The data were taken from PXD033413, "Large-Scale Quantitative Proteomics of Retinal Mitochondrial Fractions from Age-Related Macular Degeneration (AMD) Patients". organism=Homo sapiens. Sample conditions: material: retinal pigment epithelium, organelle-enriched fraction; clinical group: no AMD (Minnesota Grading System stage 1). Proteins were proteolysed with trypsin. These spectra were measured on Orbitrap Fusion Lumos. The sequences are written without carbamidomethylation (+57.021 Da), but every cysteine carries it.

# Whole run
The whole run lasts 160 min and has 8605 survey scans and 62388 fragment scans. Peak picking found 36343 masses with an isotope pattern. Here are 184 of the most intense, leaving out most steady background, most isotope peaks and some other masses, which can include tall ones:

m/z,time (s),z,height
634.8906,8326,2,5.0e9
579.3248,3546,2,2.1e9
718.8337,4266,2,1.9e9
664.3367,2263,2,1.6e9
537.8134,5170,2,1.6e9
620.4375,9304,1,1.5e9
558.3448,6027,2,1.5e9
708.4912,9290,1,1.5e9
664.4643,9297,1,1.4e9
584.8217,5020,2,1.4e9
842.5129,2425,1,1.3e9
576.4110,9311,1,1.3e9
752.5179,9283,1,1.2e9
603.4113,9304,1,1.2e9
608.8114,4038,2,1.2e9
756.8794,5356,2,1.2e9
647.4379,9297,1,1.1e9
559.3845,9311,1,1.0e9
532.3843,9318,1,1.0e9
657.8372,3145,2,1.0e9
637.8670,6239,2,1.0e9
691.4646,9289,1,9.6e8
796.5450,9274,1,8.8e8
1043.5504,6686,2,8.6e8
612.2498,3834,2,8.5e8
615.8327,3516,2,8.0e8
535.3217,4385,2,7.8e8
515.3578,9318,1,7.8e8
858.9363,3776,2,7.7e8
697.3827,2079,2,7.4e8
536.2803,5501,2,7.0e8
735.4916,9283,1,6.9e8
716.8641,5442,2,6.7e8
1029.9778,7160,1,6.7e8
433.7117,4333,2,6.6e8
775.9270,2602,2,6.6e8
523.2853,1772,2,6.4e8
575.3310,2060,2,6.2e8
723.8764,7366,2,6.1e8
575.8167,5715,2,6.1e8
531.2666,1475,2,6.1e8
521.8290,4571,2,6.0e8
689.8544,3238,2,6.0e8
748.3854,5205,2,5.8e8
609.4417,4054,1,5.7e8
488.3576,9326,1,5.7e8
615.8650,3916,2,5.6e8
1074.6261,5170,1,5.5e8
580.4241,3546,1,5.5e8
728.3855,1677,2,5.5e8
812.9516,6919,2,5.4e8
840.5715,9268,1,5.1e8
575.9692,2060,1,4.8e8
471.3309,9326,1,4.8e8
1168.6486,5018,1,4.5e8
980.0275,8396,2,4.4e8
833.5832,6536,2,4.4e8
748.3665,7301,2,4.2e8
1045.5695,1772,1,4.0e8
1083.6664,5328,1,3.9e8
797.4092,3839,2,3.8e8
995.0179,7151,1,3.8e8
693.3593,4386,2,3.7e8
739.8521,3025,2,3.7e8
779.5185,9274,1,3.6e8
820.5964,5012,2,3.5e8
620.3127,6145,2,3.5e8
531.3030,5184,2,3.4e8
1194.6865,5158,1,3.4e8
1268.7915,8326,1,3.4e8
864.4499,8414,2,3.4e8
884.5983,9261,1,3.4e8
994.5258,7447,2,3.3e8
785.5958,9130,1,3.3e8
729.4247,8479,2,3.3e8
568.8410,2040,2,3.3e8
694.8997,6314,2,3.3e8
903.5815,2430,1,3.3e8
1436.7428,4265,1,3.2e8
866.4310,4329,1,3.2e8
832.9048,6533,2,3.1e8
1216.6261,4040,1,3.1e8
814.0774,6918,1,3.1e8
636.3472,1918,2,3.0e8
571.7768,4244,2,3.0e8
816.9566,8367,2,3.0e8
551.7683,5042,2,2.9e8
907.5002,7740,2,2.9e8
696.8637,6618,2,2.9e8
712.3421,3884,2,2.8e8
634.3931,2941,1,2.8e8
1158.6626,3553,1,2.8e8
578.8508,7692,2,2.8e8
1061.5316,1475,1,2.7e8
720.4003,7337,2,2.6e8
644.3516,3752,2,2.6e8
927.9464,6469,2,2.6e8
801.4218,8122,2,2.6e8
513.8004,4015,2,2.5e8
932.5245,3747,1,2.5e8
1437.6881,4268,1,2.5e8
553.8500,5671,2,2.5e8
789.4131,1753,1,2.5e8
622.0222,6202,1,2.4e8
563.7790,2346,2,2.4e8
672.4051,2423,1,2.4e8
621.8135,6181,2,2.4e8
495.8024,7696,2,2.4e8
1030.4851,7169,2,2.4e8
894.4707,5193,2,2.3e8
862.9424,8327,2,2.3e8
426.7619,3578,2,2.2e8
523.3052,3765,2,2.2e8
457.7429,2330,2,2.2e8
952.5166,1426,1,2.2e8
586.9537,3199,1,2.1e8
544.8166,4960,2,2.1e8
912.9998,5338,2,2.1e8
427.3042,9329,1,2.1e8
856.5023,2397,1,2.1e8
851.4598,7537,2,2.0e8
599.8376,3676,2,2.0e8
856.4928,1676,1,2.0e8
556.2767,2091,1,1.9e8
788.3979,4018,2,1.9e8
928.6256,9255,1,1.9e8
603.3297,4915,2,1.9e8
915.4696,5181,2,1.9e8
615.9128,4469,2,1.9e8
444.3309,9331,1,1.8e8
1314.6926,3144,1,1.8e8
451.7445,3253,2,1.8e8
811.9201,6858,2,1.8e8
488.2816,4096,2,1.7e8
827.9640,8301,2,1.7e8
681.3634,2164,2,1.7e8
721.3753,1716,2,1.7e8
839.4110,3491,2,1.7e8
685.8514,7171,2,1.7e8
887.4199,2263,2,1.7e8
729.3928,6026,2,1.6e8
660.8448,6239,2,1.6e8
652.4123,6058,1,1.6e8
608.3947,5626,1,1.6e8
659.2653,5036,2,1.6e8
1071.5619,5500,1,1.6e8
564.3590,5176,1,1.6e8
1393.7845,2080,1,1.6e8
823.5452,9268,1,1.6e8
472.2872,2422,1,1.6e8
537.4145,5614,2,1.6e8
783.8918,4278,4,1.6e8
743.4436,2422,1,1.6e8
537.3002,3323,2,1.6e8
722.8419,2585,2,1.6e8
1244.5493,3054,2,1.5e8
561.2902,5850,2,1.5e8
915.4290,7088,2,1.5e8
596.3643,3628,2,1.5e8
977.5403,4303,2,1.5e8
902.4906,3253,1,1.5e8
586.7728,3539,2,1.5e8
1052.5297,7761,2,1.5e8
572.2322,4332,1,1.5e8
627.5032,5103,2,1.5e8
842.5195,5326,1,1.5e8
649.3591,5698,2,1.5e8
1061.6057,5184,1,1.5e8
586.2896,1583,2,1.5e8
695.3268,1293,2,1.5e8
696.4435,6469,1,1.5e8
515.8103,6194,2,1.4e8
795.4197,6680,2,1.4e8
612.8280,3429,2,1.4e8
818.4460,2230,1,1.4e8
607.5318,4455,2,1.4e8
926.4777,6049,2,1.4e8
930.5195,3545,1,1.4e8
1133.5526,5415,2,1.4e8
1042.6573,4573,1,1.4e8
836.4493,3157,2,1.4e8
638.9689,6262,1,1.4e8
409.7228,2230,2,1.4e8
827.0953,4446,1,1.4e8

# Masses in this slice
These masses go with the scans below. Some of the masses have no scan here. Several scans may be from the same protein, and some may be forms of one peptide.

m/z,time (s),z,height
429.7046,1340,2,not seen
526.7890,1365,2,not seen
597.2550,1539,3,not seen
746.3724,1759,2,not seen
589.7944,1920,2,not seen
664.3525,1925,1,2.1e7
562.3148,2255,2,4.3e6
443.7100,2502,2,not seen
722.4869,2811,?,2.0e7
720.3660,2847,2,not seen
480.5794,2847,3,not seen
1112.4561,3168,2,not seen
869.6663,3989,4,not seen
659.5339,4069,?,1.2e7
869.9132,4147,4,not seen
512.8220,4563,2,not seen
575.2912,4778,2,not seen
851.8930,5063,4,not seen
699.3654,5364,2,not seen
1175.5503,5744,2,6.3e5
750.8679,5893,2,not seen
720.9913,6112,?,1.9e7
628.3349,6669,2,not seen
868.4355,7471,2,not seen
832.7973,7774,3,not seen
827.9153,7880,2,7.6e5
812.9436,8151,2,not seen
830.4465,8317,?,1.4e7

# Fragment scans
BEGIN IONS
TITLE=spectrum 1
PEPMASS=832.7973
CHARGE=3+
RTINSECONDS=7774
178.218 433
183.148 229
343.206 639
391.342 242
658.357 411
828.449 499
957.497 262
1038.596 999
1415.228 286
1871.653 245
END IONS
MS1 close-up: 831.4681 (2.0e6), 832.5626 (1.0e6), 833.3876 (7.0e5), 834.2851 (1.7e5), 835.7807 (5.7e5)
Explained peaks:
| m/z | ion |
|---|---|
| 343.206 | y3 |
| 658.357 | y6 |
| 828.449 | y8 |
| 1038.596 | y10 |
Candidate sequences: {"KTLIANDGTALGVGFPIGITVDPAR": 0.60}
From: Low-density lipoprotein receptor-related protein 2 (LRP2, P98164), if the peptide is right

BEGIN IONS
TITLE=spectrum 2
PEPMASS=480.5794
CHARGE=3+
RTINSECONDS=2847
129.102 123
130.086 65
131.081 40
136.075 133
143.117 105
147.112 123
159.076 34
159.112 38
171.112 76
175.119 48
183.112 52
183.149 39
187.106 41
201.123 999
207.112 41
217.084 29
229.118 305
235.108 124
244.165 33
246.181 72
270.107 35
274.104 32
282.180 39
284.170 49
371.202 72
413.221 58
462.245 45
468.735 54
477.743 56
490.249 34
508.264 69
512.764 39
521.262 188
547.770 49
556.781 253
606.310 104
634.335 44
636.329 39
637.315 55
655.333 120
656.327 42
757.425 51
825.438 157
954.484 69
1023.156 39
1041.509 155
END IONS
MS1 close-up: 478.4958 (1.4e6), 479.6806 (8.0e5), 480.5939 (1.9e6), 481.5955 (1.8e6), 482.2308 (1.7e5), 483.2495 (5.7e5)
Explained peaks:
| m/z | ion |
|---|---|
| 129.102 | y1-H2O |
| 130.086 | y1-NH3 |
| 131.081 | AS-CO internal |
| 143.117 | VA-CO internal |
| 147.112 | y1 |
| 159.076 | AS internal |
| 171.112 | VA internal |
| 201.123 | a2 |
| 217.084 | SE internal |
| 229.118 | b2 |
| 274.104 | SEG internal |
| 284.170 | y2 |
| 371.202 | y3 |
| 413.221 | y7++ |
| 468.735 | y8-H2O++ |
| 477.743 | y8++ |
| 490.249 | y4-H2O |
| 508.264 | y4 |
| 521.262 | y9++ |
| 547.770 | y10-H2O++ |
| 556.781 | y10++ |
| 606.310 | y11++ |
| 637.315 | y5-H2O |
| 655.333 | y5 |
| 825.438 | y7 |
| 954.484 | y8 |
| 1041.509 | y9 |
Candidate sequences: {"DLVASEGLFHSHK": 0.99}
From: Spectrin alpha chain, erythrocytic 1 (SPTA1, P02549)

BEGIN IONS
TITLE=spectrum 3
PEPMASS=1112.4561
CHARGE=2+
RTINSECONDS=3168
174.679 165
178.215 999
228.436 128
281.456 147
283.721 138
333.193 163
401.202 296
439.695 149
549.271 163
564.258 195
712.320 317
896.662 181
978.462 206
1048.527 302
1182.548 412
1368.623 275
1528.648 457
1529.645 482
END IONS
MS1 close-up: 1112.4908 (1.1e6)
Explained peaks:
| m/z | ion |
|---|---|
| 978.462 | y9 |
| 1182.548 | y11 |
| 1368.623 | y13 |
| 1528.648 | y14 |
| 1529.645 | y14 M+1 |
Candidate sequences: {"GSYECVCADGFTSMSDRPGK": 0.60}
From: Low-density lipoprotein receptor-related protein 2 (LRP2, P98164), if the peptide is right

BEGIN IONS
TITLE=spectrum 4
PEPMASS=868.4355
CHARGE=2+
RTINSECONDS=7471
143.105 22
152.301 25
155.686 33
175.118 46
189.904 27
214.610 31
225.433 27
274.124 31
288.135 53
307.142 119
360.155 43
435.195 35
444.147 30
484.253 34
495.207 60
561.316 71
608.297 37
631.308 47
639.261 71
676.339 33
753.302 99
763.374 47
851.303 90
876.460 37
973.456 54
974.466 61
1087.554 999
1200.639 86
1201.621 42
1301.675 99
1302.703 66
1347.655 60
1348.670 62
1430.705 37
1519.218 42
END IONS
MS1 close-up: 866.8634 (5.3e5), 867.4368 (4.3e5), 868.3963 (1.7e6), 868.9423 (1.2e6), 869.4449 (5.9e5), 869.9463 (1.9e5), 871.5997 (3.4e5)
Explained peaks:
| m/z | ion |
|---|---|
| 175.118 | y1 |
| 288.135 | b3-H2O |
| 435.195 | b4 |
| 561.316 | y4 |
| 631.308 | b6-H2O |
| 676.339 | y5 |
| 763.374 | y6 |
| 876.460 | y7 |
| 1087.554 | y9 |
| 1200.639 | y10 |
| 1301.675 | y11 |
| 1430.705 | y12 |
Candidate sequences: {"ASFETLPNISDLCLR": 0.99}
From: Mitochondrial fission regulator 1-like (MTFR1L, Q9H019)

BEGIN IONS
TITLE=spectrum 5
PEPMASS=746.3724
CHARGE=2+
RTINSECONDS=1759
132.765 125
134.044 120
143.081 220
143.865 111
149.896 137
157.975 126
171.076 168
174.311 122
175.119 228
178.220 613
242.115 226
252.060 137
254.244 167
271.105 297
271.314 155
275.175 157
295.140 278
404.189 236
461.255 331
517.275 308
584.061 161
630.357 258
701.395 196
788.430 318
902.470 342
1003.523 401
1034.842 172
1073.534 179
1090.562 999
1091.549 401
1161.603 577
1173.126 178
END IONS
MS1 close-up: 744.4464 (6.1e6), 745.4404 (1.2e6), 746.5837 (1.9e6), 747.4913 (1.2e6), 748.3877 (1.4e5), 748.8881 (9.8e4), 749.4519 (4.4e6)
Explained peaks:
| m/z | ion |
|---|---|
| 143.081 | b2 |
| 175.119 | y1 |
| 404.189 | y3 |
| 517.275 | y4 |
| 630.357 | y5 |
| 701.395 | y6 |
| 788.430 | y7 |
| 902.470 | y8 |
| 1003.523 | y9 |
| 1073.534 | y10-NH3 |
| 1090.562 | y10 |
| 1161.603 | y11 |
Candidate sequences: {"AASTASTNSAIINDR": 0.99}
From: Cyclic nucleotide-gated channel beta-1 (CNGB1, Q14028)

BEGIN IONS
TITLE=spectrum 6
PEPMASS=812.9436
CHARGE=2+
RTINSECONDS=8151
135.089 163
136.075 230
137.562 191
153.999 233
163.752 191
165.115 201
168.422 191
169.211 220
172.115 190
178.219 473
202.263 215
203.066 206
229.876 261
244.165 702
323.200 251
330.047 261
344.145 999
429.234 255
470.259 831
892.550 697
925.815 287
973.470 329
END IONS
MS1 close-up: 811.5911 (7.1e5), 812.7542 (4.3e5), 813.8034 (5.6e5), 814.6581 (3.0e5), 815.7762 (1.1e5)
Explained peaks:
| m/z | ion |
|---|---|
| 244.165 | y2 |
| 344.145 | b3 |
| 470.259 | y4 |
| 892.550 | y8 |
Candidate sequences: {"LDDIFEPVLIPEPK": 0.90}
From: Cytoskeleton-associated protein 5 (CKAP5, Q14008)

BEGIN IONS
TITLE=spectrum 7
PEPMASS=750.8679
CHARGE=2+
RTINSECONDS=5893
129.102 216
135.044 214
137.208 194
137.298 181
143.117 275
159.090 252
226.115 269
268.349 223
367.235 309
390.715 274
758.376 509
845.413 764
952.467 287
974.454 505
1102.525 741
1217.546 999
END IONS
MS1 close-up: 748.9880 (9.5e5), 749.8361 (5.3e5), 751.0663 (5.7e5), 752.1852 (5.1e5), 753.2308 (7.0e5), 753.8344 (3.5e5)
Explained peaks:
| m/z | ion |
|---|---|
| 143.117 | a2 |
| 758.376 | y6 |
| 845.413 | y7 |
| 974.454 | y8 |
| 1102.525 | y10 |
| 1217.546 | y11 |
Candidate sequences: {"GLIDGAESYVSFSR": 0.90}
From: Receptor-type tyrosine-protein phosphatase eta (PTPRJ, Q12913)

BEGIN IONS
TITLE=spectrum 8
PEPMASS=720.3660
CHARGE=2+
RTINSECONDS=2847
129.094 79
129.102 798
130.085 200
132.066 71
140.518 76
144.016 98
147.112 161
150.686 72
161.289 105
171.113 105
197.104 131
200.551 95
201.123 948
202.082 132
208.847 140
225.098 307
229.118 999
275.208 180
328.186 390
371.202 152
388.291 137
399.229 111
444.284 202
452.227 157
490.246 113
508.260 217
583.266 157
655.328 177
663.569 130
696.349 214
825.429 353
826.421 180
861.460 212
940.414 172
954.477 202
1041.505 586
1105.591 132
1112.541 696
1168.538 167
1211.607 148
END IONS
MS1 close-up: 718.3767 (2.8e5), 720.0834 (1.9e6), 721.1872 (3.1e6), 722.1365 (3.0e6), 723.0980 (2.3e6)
The same neutral mass as scan 2, in a different charge state and at about the same time. Recurring here: scan 2's b2, y1, y3, y4, y5, y7, y8 and y9.
Explained peaks:
| m/z | ion |
|---|---|
| 129.102 | y1-H2O |
| 130.085 | y1-NH3 |
| 147.112 | y1 |
| 171.113 | VA internal |
| 197.104 | HS-CO internal |
| 201.123 | a2 |
| 225.098 | HS internal |
| 229.118 | b2 |
| 328.186 | b3 |
| 371.202 | y3 |
| 490.246 | y4-H2O |
| 508.260 | y4 |
| 655.328 | y5 |
| 825.429 | y7 |
| 954.477 | y8 |
| 1041.505 | y9 |
| 1112.541 | y10 |
| 1211.607 | y11 |
Candidate sequences: {"DLVASEGLFHSHK": 0.99}
From: Spectrin alpha chain, erythrocytic 1 (SPTA1, P02549)

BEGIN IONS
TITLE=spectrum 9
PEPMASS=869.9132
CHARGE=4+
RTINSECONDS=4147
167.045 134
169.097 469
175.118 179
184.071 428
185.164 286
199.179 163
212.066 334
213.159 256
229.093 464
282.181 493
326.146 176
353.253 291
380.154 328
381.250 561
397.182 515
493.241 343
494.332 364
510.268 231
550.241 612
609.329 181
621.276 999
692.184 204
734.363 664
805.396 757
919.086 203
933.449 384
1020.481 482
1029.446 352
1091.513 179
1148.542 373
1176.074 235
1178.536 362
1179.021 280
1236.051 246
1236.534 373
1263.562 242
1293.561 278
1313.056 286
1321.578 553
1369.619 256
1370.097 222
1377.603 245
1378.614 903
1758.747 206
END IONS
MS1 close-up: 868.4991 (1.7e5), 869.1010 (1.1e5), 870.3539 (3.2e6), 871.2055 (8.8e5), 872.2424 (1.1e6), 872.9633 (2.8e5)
Explained peaks:
| m/z | ion |
|---|---|
| 169.097 | PA internal |
| 175.118 | y1 |
| 185.164 | IV-CO internal |
| 212.066 | b2-NH3 |
| 213.159 | IV internal |
| 229.093 | b2 |
| 282.181 | PAI internal |
| 326.146 | b3 |
| 380.154 | b4-NH3 |
| 381.250 | PAIV internal |
| 397.182 | b4 |
| 493.241 | b5-NH3 |
| 494.332 | PAIVI internal |
| 510.268 | b5 |
| 550.241 | y4 |
| 609.329 | b6 |
| 621.276 | y5 |
| 734.363 | y6 |
| 805.396 | y7 |
| 919.086 | y25+++ |
| 933.449 | y8 |
| 1020.481 | y9 |
| 1029.446 | y18++ |
| 1091.513 | y10 |
| 1148.542 | y11 |
| 1178.536 | y21++ |
| 1236.051 | y22++ |
| 1263.562 | y12 |
| 1313.056 | y24-NH3++ |
| 1321.578 | y24++ |
| 1369.619 | y25-NH3++ |
| 1377.603 | y13 |
Candidate sequences: {"NNPAIVIIGNN(deam)GQIHYDHQNDGASQALASCQR": 0.80, "NNPAIVIIGNNGQIHYDHQN(deam)DGASQALASCQR": 0.05}
These differ only in where the modification sits.
From: Protein ERGIC-53 (LMAN1, P49257)

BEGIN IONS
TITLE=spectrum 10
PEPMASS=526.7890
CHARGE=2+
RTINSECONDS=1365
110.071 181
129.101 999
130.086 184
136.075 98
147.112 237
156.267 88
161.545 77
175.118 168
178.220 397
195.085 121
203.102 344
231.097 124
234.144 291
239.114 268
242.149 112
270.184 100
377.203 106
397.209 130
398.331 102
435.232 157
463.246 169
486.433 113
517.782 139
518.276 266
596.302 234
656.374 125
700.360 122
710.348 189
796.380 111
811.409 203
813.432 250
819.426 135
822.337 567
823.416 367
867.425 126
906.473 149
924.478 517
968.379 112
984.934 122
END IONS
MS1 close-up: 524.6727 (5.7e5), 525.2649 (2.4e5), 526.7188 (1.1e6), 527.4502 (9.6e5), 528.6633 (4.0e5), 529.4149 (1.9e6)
Explained peaks:
| m/z | ion |
|---|---|
| 129.101 | y1-H2O |
| 130.086 | y1-NH3 |
| 136.075 | Y immonium |
| 147.112 | y1 |
| 234.144 | y2 |
| 397.209 | y3 |
| 517.782 | precursor-H2O++ |
| 518.276 | precursor-NH3++ |
| 596.302 | y6 |
| 656.374 | b7 |
| 710.348 | y7 |
| 819.426 | b8 |
| 823.416 | y8 |
| 906.473 | b9 |
| 924.478 | y9 |
Candidate sequences: {"KTLNAGAYSK": 0.99}
From: Palmitoyl-protein thioesterase 1 (PPT1, P50897)

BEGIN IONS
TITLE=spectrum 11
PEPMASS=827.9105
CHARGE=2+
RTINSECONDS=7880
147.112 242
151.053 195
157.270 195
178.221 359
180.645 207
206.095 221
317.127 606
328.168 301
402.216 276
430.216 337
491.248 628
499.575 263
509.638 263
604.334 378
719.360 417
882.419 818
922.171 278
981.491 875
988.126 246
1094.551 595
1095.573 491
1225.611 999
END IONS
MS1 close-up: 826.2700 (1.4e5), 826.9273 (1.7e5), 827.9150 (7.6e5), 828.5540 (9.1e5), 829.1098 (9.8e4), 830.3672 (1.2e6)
Explained peaks:
| m/z | ion |
|---|---|
| 147.112 | y1 |
| 317.127 | b4 |
| 402.216 | a5 |
| 430.216 | b5 |
| 491.248 | y4 |
| 604.334 | y5 |
| 719.360 | y6 |
| 882.419 | y7 |
| 981.491 | y8 |
| 1225.611 | y10 |
Candidate sequences: {"GAMGIMLVYDITNEK": 0.99}
From: Ras-related protein Rab-8A (RAB8A, P61006) (or a close relative)

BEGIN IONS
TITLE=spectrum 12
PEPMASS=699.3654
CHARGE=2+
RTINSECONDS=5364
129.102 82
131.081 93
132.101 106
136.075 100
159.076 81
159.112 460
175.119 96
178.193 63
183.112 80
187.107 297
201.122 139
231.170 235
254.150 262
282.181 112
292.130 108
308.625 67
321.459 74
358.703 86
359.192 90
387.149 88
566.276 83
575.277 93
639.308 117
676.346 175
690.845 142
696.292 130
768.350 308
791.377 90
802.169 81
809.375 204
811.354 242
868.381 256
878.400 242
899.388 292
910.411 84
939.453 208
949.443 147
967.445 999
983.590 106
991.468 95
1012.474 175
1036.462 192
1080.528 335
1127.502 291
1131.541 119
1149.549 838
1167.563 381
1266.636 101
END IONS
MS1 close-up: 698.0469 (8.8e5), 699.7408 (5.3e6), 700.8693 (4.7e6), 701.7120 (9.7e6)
Explained peaks:
| m/z | ion |
|---|---|
| 131.081 | a2 |
| 132.101 | y1 |
| 159.076 | b2 |
| 159.112 | SV-CO internal |
| 183.112 | LS-H2O internal |
| 187.107 | SV internal |
| 201.122 | LS internal |
| 231.170 | y2 |
| 254.150 | b3-H2O |
| 359.192 | b4 |
| 575.277 | b12-H2O++ |
| 690.845 | precursor-NH3++ |
| 811.354 | b8 |
| 868.381 | b9 |
| 939.453 | a10 |
| 949.443 | b10-H2O |
| 967.445 | b10 |
| 1080.528 | b11 |
| 1149.549 | b12-H2O |
| 1167.563 | b12 |
| 1266.636 | b13 |
Candidate sequences: {"GTLSDEHAGVISVL": 0.99}
From: Ragulator complex protein LAMTOR5 (LAMTOR5, O43504)

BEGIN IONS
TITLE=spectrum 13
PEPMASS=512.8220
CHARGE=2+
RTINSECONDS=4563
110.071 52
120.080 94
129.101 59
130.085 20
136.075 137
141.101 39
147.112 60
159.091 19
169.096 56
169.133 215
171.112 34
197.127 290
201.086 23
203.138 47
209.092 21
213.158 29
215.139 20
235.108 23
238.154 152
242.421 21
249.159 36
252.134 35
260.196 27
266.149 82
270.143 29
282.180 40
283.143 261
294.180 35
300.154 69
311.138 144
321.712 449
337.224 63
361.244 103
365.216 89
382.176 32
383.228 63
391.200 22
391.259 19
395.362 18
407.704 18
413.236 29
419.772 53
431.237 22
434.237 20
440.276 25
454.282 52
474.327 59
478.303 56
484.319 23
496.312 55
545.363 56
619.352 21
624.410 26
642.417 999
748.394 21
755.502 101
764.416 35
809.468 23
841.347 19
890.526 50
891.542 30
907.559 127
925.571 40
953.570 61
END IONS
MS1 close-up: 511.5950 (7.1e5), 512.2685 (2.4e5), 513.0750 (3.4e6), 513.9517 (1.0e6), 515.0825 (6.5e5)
Explained peaks:
| m/z | ion |
|---|---|
| 129.101 | y1-H2O |
| 130.085 | y1-NH3 |
| 147.112 | y1 |
| 169.096 | b2-H2O |
| 169.133 | T(-h2o)L-CO internal |
| 197.127 | T(-h2o)L internal |
| 215.139 | IT internal |
| 252.134 | b3-H2O |
| 260.196 | y2 |
| 270.143 | b3 |
| 282.180 | LPA internal |
| 294.180 | T(-h2o)LP internal |
| 321.712 | y6++ |
| 361.244 | y3 |
| 365.216 | b4-H2O |
| 383.228 | b4 |
| 419.772 | y8++ |
| 454.282 | y9-H2O++ |
| 474.327 | y4 |
| 496.312 | PAITL internal |
| 545.363 | y5 |
| 624.410 | y6-H2O |
| 642.417 | y6 |
| 755.502 | y7 |
| 907.559 | y9-H2O |
| 925.571 | y9 |
Candidate sequences: {"VST(-h2o)LPAITLK": 0.55, "VS(-h2o)TLPAITLK": 0.35}
These differ only in where the modification sits.
From: Cathepsin D (CTSD, P07339)

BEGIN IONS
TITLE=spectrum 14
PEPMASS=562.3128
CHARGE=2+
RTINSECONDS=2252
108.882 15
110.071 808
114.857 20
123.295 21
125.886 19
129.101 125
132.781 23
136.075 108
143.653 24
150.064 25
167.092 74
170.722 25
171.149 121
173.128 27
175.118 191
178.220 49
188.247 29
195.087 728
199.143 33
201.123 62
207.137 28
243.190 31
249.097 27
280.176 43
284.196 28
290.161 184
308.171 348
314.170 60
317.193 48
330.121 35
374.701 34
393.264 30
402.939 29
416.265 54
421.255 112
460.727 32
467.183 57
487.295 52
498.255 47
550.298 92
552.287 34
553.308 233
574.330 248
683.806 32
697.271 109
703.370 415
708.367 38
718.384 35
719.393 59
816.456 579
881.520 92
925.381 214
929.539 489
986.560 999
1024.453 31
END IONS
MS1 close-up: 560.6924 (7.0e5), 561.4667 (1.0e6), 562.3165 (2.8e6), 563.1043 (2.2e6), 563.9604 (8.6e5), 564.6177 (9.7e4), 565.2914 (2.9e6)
Explained peaks:
| m/z | ion |
|---|---|
| 110.071 | H immonium |
| 167.092 | a2 |
| 175.118 | y1 |
| 195.087 | b2 |
| 280.176 | a3 |
| 284.196 | GLL internal |
| 290.161 | b3-H2O |
| 308.171 | b3 |
| 317.193 | y3 |
| 416.265 | y4 |
| 421.255 | b4 |
| 487.295 | y5 |
| 550.298 | b5 |
| 553.308 | precursor-H2O++ |
| 574.330 | y6 |
| 703.370 | y7 |
| 708.367 | b7 |
| 816.456 | y8 |
| 929.539 | y9 |
| 986.560 | y10 |
Candidate sequences: {"HGLLESAVAAR": 0.99}
From: Spectrin alpha chain, erythrocytic 1 (SPTA1, P02549)

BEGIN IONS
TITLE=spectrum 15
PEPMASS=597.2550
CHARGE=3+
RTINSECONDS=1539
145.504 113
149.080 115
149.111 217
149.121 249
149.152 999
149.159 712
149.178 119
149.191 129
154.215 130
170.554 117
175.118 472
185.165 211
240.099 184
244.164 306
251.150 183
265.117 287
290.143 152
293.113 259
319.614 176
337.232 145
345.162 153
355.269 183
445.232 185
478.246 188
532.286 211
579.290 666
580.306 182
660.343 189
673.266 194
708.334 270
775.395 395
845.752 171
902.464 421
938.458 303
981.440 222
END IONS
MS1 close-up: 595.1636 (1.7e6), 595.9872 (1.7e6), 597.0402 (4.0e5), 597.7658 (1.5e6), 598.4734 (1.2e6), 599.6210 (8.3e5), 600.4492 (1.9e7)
Explained peaks:
| m/z | ion |
|---|---|
| 175.118 | y1 |
| 251.150 | b2 |
| 445.232 | b4 |
| 478.246 | y4 |
| 579.290 | y5 |
| 673.266 | y11++ |
| 708.334 | y6 |
Candidate sequences: {"LHGHPGCCYETAMTR": 0.90}
From: Peroxisomal carnitine O-octanoyltransferase (CROT, Q9UKG9)

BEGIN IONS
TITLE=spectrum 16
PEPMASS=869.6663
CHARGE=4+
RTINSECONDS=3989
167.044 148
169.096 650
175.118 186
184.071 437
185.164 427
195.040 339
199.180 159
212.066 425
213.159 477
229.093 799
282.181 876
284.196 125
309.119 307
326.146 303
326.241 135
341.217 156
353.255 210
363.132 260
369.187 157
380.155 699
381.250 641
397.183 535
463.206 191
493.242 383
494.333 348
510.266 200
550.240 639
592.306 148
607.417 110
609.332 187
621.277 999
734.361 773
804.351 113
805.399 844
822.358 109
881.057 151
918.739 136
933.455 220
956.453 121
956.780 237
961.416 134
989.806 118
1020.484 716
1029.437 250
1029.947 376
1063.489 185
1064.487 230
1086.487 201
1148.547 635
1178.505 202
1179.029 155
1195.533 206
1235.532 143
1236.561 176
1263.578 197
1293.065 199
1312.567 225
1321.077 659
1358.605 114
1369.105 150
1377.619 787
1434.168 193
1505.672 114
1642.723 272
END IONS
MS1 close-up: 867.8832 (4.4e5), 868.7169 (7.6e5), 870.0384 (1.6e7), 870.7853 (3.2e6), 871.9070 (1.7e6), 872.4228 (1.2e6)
Explained peaks:
| m/z | ion |
|---|---|
| 169.096 | PA internal |
| 175.118 | y1 |
| 185.164 | IV-CO internal |
| 212.066 | b2-NH3 |
| 213.159 | IV internal |
| 229.093 | b2 |
| 282.181 | PAI internal |
| 284.196 | AIV internal |
| 309.119 | b3-NH3 |
| 326.146 | b3 |
| 326.241 | IVI internal |
| 369.187 | a4 |
| 380.155 | b4-NH3 |
| 381.250 | PAIV internal |
| 397.183 | b4 |
| 463.206 | y3 |
| 493.242 | b5-NH3 |
| 494.333 | PAIVI internal |
| 510.266 | b5 |
| 550.240 | y4 |
| 592.306 | b6-NH3 |
| 607.417 | PAIVII internal |
| 609.332 | b6 |
| 621.277 | y5 |
| 734.361 | y6 |
| 805.399 | y7 |
| 881.057 | y24+++ |
| 918.739 | y25+++ |
| 933.455 | y8 |
| 956.453 | y26+++ |
| 956.780 | y26+++ M+1 |
| 1020.484 | y9 |
| 1029.437 | y18++ |
| 1029.947 | y18++ M+1 |
| 1148.547 | y11 |
| 1235.532 | y22++ |
| 1263.578 | y12 |
| 1312.567 | y24-NH3++ |
| 1321.077 | y24++ |
| 1369.105 | y25-NH3++ |
| 1377.619 | y13 |
| 1434.168 | y26++ |
| 1505.672 | y14 |
| 1642.723 | y15 |
Candidate sequences: {"NNPAIVIIGNNGQIHYDHQNDGASQALASCQR": 0.99}
From: Protein ERGIC-53 (LMAN1, P49257)

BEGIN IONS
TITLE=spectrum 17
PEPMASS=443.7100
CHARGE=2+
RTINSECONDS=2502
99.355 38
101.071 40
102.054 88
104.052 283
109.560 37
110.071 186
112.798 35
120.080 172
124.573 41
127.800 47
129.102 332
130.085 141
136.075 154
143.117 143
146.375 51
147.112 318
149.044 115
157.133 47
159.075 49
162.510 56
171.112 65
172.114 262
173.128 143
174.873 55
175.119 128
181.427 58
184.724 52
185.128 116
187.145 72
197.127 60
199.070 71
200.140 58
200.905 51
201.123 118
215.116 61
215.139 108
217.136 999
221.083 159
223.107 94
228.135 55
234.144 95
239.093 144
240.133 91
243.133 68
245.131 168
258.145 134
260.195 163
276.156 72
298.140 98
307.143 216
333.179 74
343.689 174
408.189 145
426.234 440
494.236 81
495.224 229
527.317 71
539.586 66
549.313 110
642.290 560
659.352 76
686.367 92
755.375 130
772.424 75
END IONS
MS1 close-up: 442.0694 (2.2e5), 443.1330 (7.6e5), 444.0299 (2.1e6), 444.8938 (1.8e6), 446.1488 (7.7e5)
Explained peaks:
| m/z | ion |
|---|---|
| 104.052 | M immonium |
| 120.080 | F immonium |
| 129.102 | y1-H2O |
| 130.085 | y1-NH3 |
| 147.112 | y1 |
| 217.136 | a2 |
| 245.131 | b2 |
| 307.143 | y2 |
| 408.189 | y3 |
| 495.224 | y4 |
| 642.290 | y5 |
| 755.375 | y6 |
Candidate sequences: {"MLFSTCK": 0.99}
From: Peroxisomal carnitine O-octanoyltransferase (CROT, Q9UKG9)

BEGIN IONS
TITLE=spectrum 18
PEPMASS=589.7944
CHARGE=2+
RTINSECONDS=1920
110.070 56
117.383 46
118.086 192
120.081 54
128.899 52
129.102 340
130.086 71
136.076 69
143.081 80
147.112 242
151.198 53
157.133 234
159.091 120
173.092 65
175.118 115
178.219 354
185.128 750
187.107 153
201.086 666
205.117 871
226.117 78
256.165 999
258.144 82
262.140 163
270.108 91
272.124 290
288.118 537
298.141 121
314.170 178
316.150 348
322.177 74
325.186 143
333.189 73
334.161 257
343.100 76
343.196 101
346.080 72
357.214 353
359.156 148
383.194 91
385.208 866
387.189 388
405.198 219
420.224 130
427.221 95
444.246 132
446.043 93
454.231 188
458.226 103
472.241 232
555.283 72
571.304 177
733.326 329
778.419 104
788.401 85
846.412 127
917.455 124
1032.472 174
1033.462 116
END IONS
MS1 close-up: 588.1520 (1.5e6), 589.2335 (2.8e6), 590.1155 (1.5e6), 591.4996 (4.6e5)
Explained peaks: none
Candidate sequences: no peptide assigned

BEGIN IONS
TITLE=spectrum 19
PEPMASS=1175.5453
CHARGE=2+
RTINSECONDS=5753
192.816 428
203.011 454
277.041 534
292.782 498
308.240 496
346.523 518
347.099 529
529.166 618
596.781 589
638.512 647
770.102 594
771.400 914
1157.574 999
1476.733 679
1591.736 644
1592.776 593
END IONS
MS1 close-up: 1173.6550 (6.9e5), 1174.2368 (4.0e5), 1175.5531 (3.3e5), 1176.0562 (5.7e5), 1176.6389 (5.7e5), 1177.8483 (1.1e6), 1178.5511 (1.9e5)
Explained peaks:
| m/z | ion |
|---|---|
| 347.099 | b3 |
| 529.166 | b5-H2O |
| 771.400 | y7 |
| 1476.733 | y14 |
| 1591.736 | y15 |
Candidate sequences: {"EGCEAIVDTGTSLM(ox)VGPVDEVR": 0.60}
From: Cathepsin D (CTSD, P07339), if the peptide is right

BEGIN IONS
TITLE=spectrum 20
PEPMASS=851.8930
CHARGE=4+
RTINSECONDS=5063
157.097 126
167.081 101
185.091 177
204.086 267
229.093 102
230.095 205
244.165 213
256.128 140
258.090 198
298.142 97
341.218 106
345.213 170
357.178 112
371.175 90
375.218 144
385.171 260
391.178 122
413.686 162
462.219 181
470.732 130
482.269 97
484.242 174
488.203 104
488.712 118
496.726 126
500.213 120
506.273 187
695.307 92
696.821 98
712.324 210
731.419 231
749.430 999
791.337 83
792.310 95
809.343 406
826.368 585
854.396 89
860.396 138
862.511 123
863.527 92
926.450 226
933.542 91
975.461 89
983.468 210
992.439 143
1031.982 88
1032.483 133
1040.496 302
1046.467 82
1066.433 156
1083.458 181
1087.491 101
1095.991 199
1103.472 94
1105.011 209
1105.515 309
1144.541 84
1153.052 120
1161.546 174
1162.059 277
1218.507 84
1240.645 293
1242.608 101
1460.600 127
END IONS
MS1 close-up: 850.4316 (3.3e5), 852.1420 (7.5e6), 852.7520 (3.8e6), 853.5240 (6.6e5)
Explained peaks:
| m/z | ion |
|---|---|
| 157.097 | a2 |
| 167.081 | b2-H2O |
| 185.091 | b2 |
| 229.093 | NN internal |
| 230.095 | PC-CO internal |
| 244.165 | y2 |
| 256.128 | b3 |
| 258.090 | PC internal |
| 345.213 | y3 |
| 357.178 | a4 |
| 371.175 | PCL internal |
| 375.218 | y7++ |
| 385.171 | b4 |
| 482.269 | y4 |
| 484.242 | b5 |
| 500.213 | PCLE internal |
| 506.273 | PGLHT internal |
| 695.307 | b7-NH3 |
| 712.324 | b7 |
| 731.419 | y7-H2O |
| 749.430 | y7 |
| 809.343 | b8-NH3 |
| 826.368 | b8 |
| 860.396 | y23+++ |
| 862.511 | y8 |
| 926.450 | y17++ |
| 933.542 | y9 |
| 983.468 | y18++ |
| 1031.982 | y19-NH3++ |
| 1032.483 | y19-NH3++ M+1 |
| 1040.496 | y19++ |
| 1066.433 | b10-NH3 |
| 1083.458 | b10 |
| 1105.011 | y20++ |
| 1105.515 | y20++ M+1 |
| 1153.052 | y21-NH3++ |
| 1161.546 | y21++ |
| 1240.645 | y11 |
Candidate sequences: {"SPAEVNNNPCLENNGGCSHLCFALPGLHTPK": 0.98}
From: Low-density lipoprotein receptor-related protein 2 (LRP2, P98164)

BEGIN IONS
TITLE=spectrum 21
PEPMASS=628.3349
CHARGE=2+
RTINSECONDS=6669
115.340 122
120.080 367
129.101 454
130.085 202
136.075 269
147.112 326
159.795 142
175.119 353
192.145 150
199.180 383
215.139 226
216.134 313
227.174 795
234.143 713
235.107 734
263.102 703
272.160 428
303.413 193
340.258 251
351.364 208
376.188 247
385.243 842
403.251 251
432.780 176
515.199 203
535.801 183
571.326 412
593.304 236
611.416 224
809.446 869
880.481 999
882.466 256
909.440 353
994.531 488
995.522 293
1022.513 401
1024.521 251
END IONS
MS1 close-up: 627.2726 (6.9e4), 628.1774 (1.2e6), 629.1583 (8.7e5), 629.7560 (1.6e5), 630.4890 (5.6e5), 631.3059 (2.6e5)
Explained peaks: none
Candidate sequences: none found

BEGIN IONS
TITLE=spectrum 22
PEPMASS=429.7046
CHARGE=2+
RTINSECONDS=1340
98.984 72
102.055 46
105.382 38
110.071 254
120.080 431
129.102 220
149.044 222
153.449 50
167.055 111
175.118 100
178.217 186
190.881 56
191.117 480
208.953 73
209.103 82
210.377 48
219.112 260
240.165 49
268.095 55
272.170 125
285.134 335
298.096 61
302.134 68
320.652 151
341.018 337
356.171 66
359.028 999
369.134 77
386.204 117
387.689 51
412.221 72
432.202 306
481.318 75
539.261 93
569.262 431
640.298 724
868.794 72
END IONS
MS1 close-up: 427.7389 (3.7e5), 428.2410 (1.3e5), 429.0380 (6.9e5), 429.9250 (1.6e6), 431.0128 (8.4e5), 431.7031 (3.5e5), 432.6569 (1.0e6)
Explained peaks:
| m/z | ion |
|---|---|
| 110.071 | H immonium |
| 120.080 | F immonium |
| 175.118 | y1 |
| 191.117 | a2 |
| 209.103 | AH internal |
| 219.112 | b2 |
| 272.170 | y2 |
| 285.134 | y4++ |
| 298.096 | HC internal |
| 320.652 | y5++ |
| 356.171 | FAH internal |
| 369.134 | AHC internal |
| 432.202 | y3 |
| 569.262 | y4 |
| 640.298 | y5 |
Candidate sequences: {"AFAHCPR": 0.99}
From: Chondroadherin-like protein (CHADL, Q6NUI6)

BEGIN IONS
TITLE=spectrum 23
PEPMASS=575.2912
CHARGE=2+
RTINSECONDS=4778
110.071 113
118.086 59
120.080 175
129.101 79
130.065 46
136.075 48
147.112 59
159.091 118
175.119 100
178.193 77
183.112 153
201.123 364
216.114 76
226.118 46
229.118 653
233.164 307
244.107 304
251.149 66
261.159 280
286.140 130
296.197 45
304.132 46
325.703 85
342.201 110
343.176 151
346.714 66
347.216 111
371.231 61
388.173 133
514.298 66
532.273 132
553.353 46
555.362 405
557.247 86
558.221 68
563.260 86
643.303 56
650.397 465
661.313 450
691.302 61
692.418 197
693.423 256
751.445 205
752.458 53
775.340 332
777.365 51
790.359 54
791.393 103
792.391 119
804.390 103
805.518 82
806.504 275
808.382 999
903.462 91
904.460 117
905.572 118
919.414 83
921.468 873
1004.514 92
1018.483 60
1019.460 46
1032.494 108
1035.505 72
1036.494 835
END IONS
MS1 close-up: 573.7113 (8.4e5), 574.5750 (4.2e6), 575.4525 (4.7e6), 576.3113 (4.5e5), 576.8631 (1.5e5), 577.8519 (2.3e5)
Explained peaks:
| m/z | ion |
|---|---|
| 118.086 | y1 |
| 120.080 | F immonium |
| 201.123 | a2 |
| 229.118 | b2 |
| 233.164 | LF-CO internal |
| 261.159 | LF internal |
| 342.201 | b3 |
| 532.273 | y4 |
| 643.303 | y5-H2O |
| 661.313 | y5 |
| 808.382 | y6 |
| 903.462 | b7 |
| 921.468 | y7 |
| 1018.483 | y8-H2O |
| 1019.460 | y8-NH3 |
| 1032.494 | b8 |
| 1036.494 | y8 |
Candidate sequences: {"IDLFEREEV": 0.99}
From: Prenylcysteine oxidase 1 (PCYOX1, Q9UHG3)

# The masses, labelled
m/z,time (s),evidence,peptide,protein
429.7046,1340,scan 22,AFAHCPR,CHADL
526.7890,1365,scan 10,KTLNAGAYSK,PPT1
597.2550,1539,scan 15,LHGHPGCCYETAMTR,CROT
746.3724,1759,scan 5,AASTASTNSAIINDR,CNGB1
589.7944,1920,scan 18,no label,-
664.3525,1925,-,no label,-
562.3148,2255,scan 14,HGLLESAVAAR,SPTA1
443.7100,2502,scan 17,MLFSTCK,CROT
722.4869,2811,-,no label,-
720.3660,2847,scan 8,DLVASEGLFHSHK,SPTA1
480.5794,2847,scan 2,DLVASEGLFHSHK,SPTA1
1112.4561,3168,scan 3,GSYECVCADGFTSMSDRPGK (uncertain),"LRP2, if the peptide is right"
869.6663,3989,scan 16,NNPAIVIIGNNGQIHYDHQNDGASQALASCQR,LMAN1
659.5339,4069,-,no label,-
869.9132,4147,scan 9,NNPAIVIIGNN(deam)GQIHYDHQNDGASQALASCQR (site uncertain),LMAN1
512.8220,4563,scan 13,VST(-h2o)LPAITLK (site uncertain),CTSD
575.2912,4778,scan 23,IDLFEREEV,PCYOX1
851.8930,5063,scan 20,SPAEVNNNPCLENNGGCSHLCFALPGLHTPK,LRP2
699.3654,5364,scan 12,GTLSDEHAGVISVL,LAMTOR5
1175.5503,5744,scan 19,EGCEAIVDTGTSLM(ox)VGPVDEVR (uncertain),"CTSD, if the peptide is right"
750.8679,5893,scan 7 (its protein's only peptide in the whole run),GLIDGAESYVSFSR,PTPRJ (rests on one peptide)
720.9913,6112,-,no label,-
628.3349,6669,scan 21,no label,-
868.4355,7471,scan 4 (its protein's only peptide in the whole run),ASFETLPNISDLCLR,MTFR1L (rests on one peptide)
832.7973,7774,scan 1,KTLIANDGTALGVGFPIGITVDPAR (uncertain),"LRP2, if the peptide is right"
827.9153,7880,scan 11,GAMGIMLVYDITNEK,RAB8A (or a close relative)
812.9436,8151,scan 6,LDDIFEPVLIPEPK,CKAP5
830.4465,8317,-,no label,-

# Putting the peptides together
- Scans 2, 8 and 14: 2 peptides of Spectrin alpha chain, erythrocytic 1 (SPTA1, P02549). These scans cover residues 295-307 and 729-739 of its 2419 residues.
- Scans 15 and 17: 2 peptides of Peroxisomal carnitine O-octanoyltransferase (CROT, Q9UKG9). These scans cover residues 161-167 and 431-445 of its 612 residues.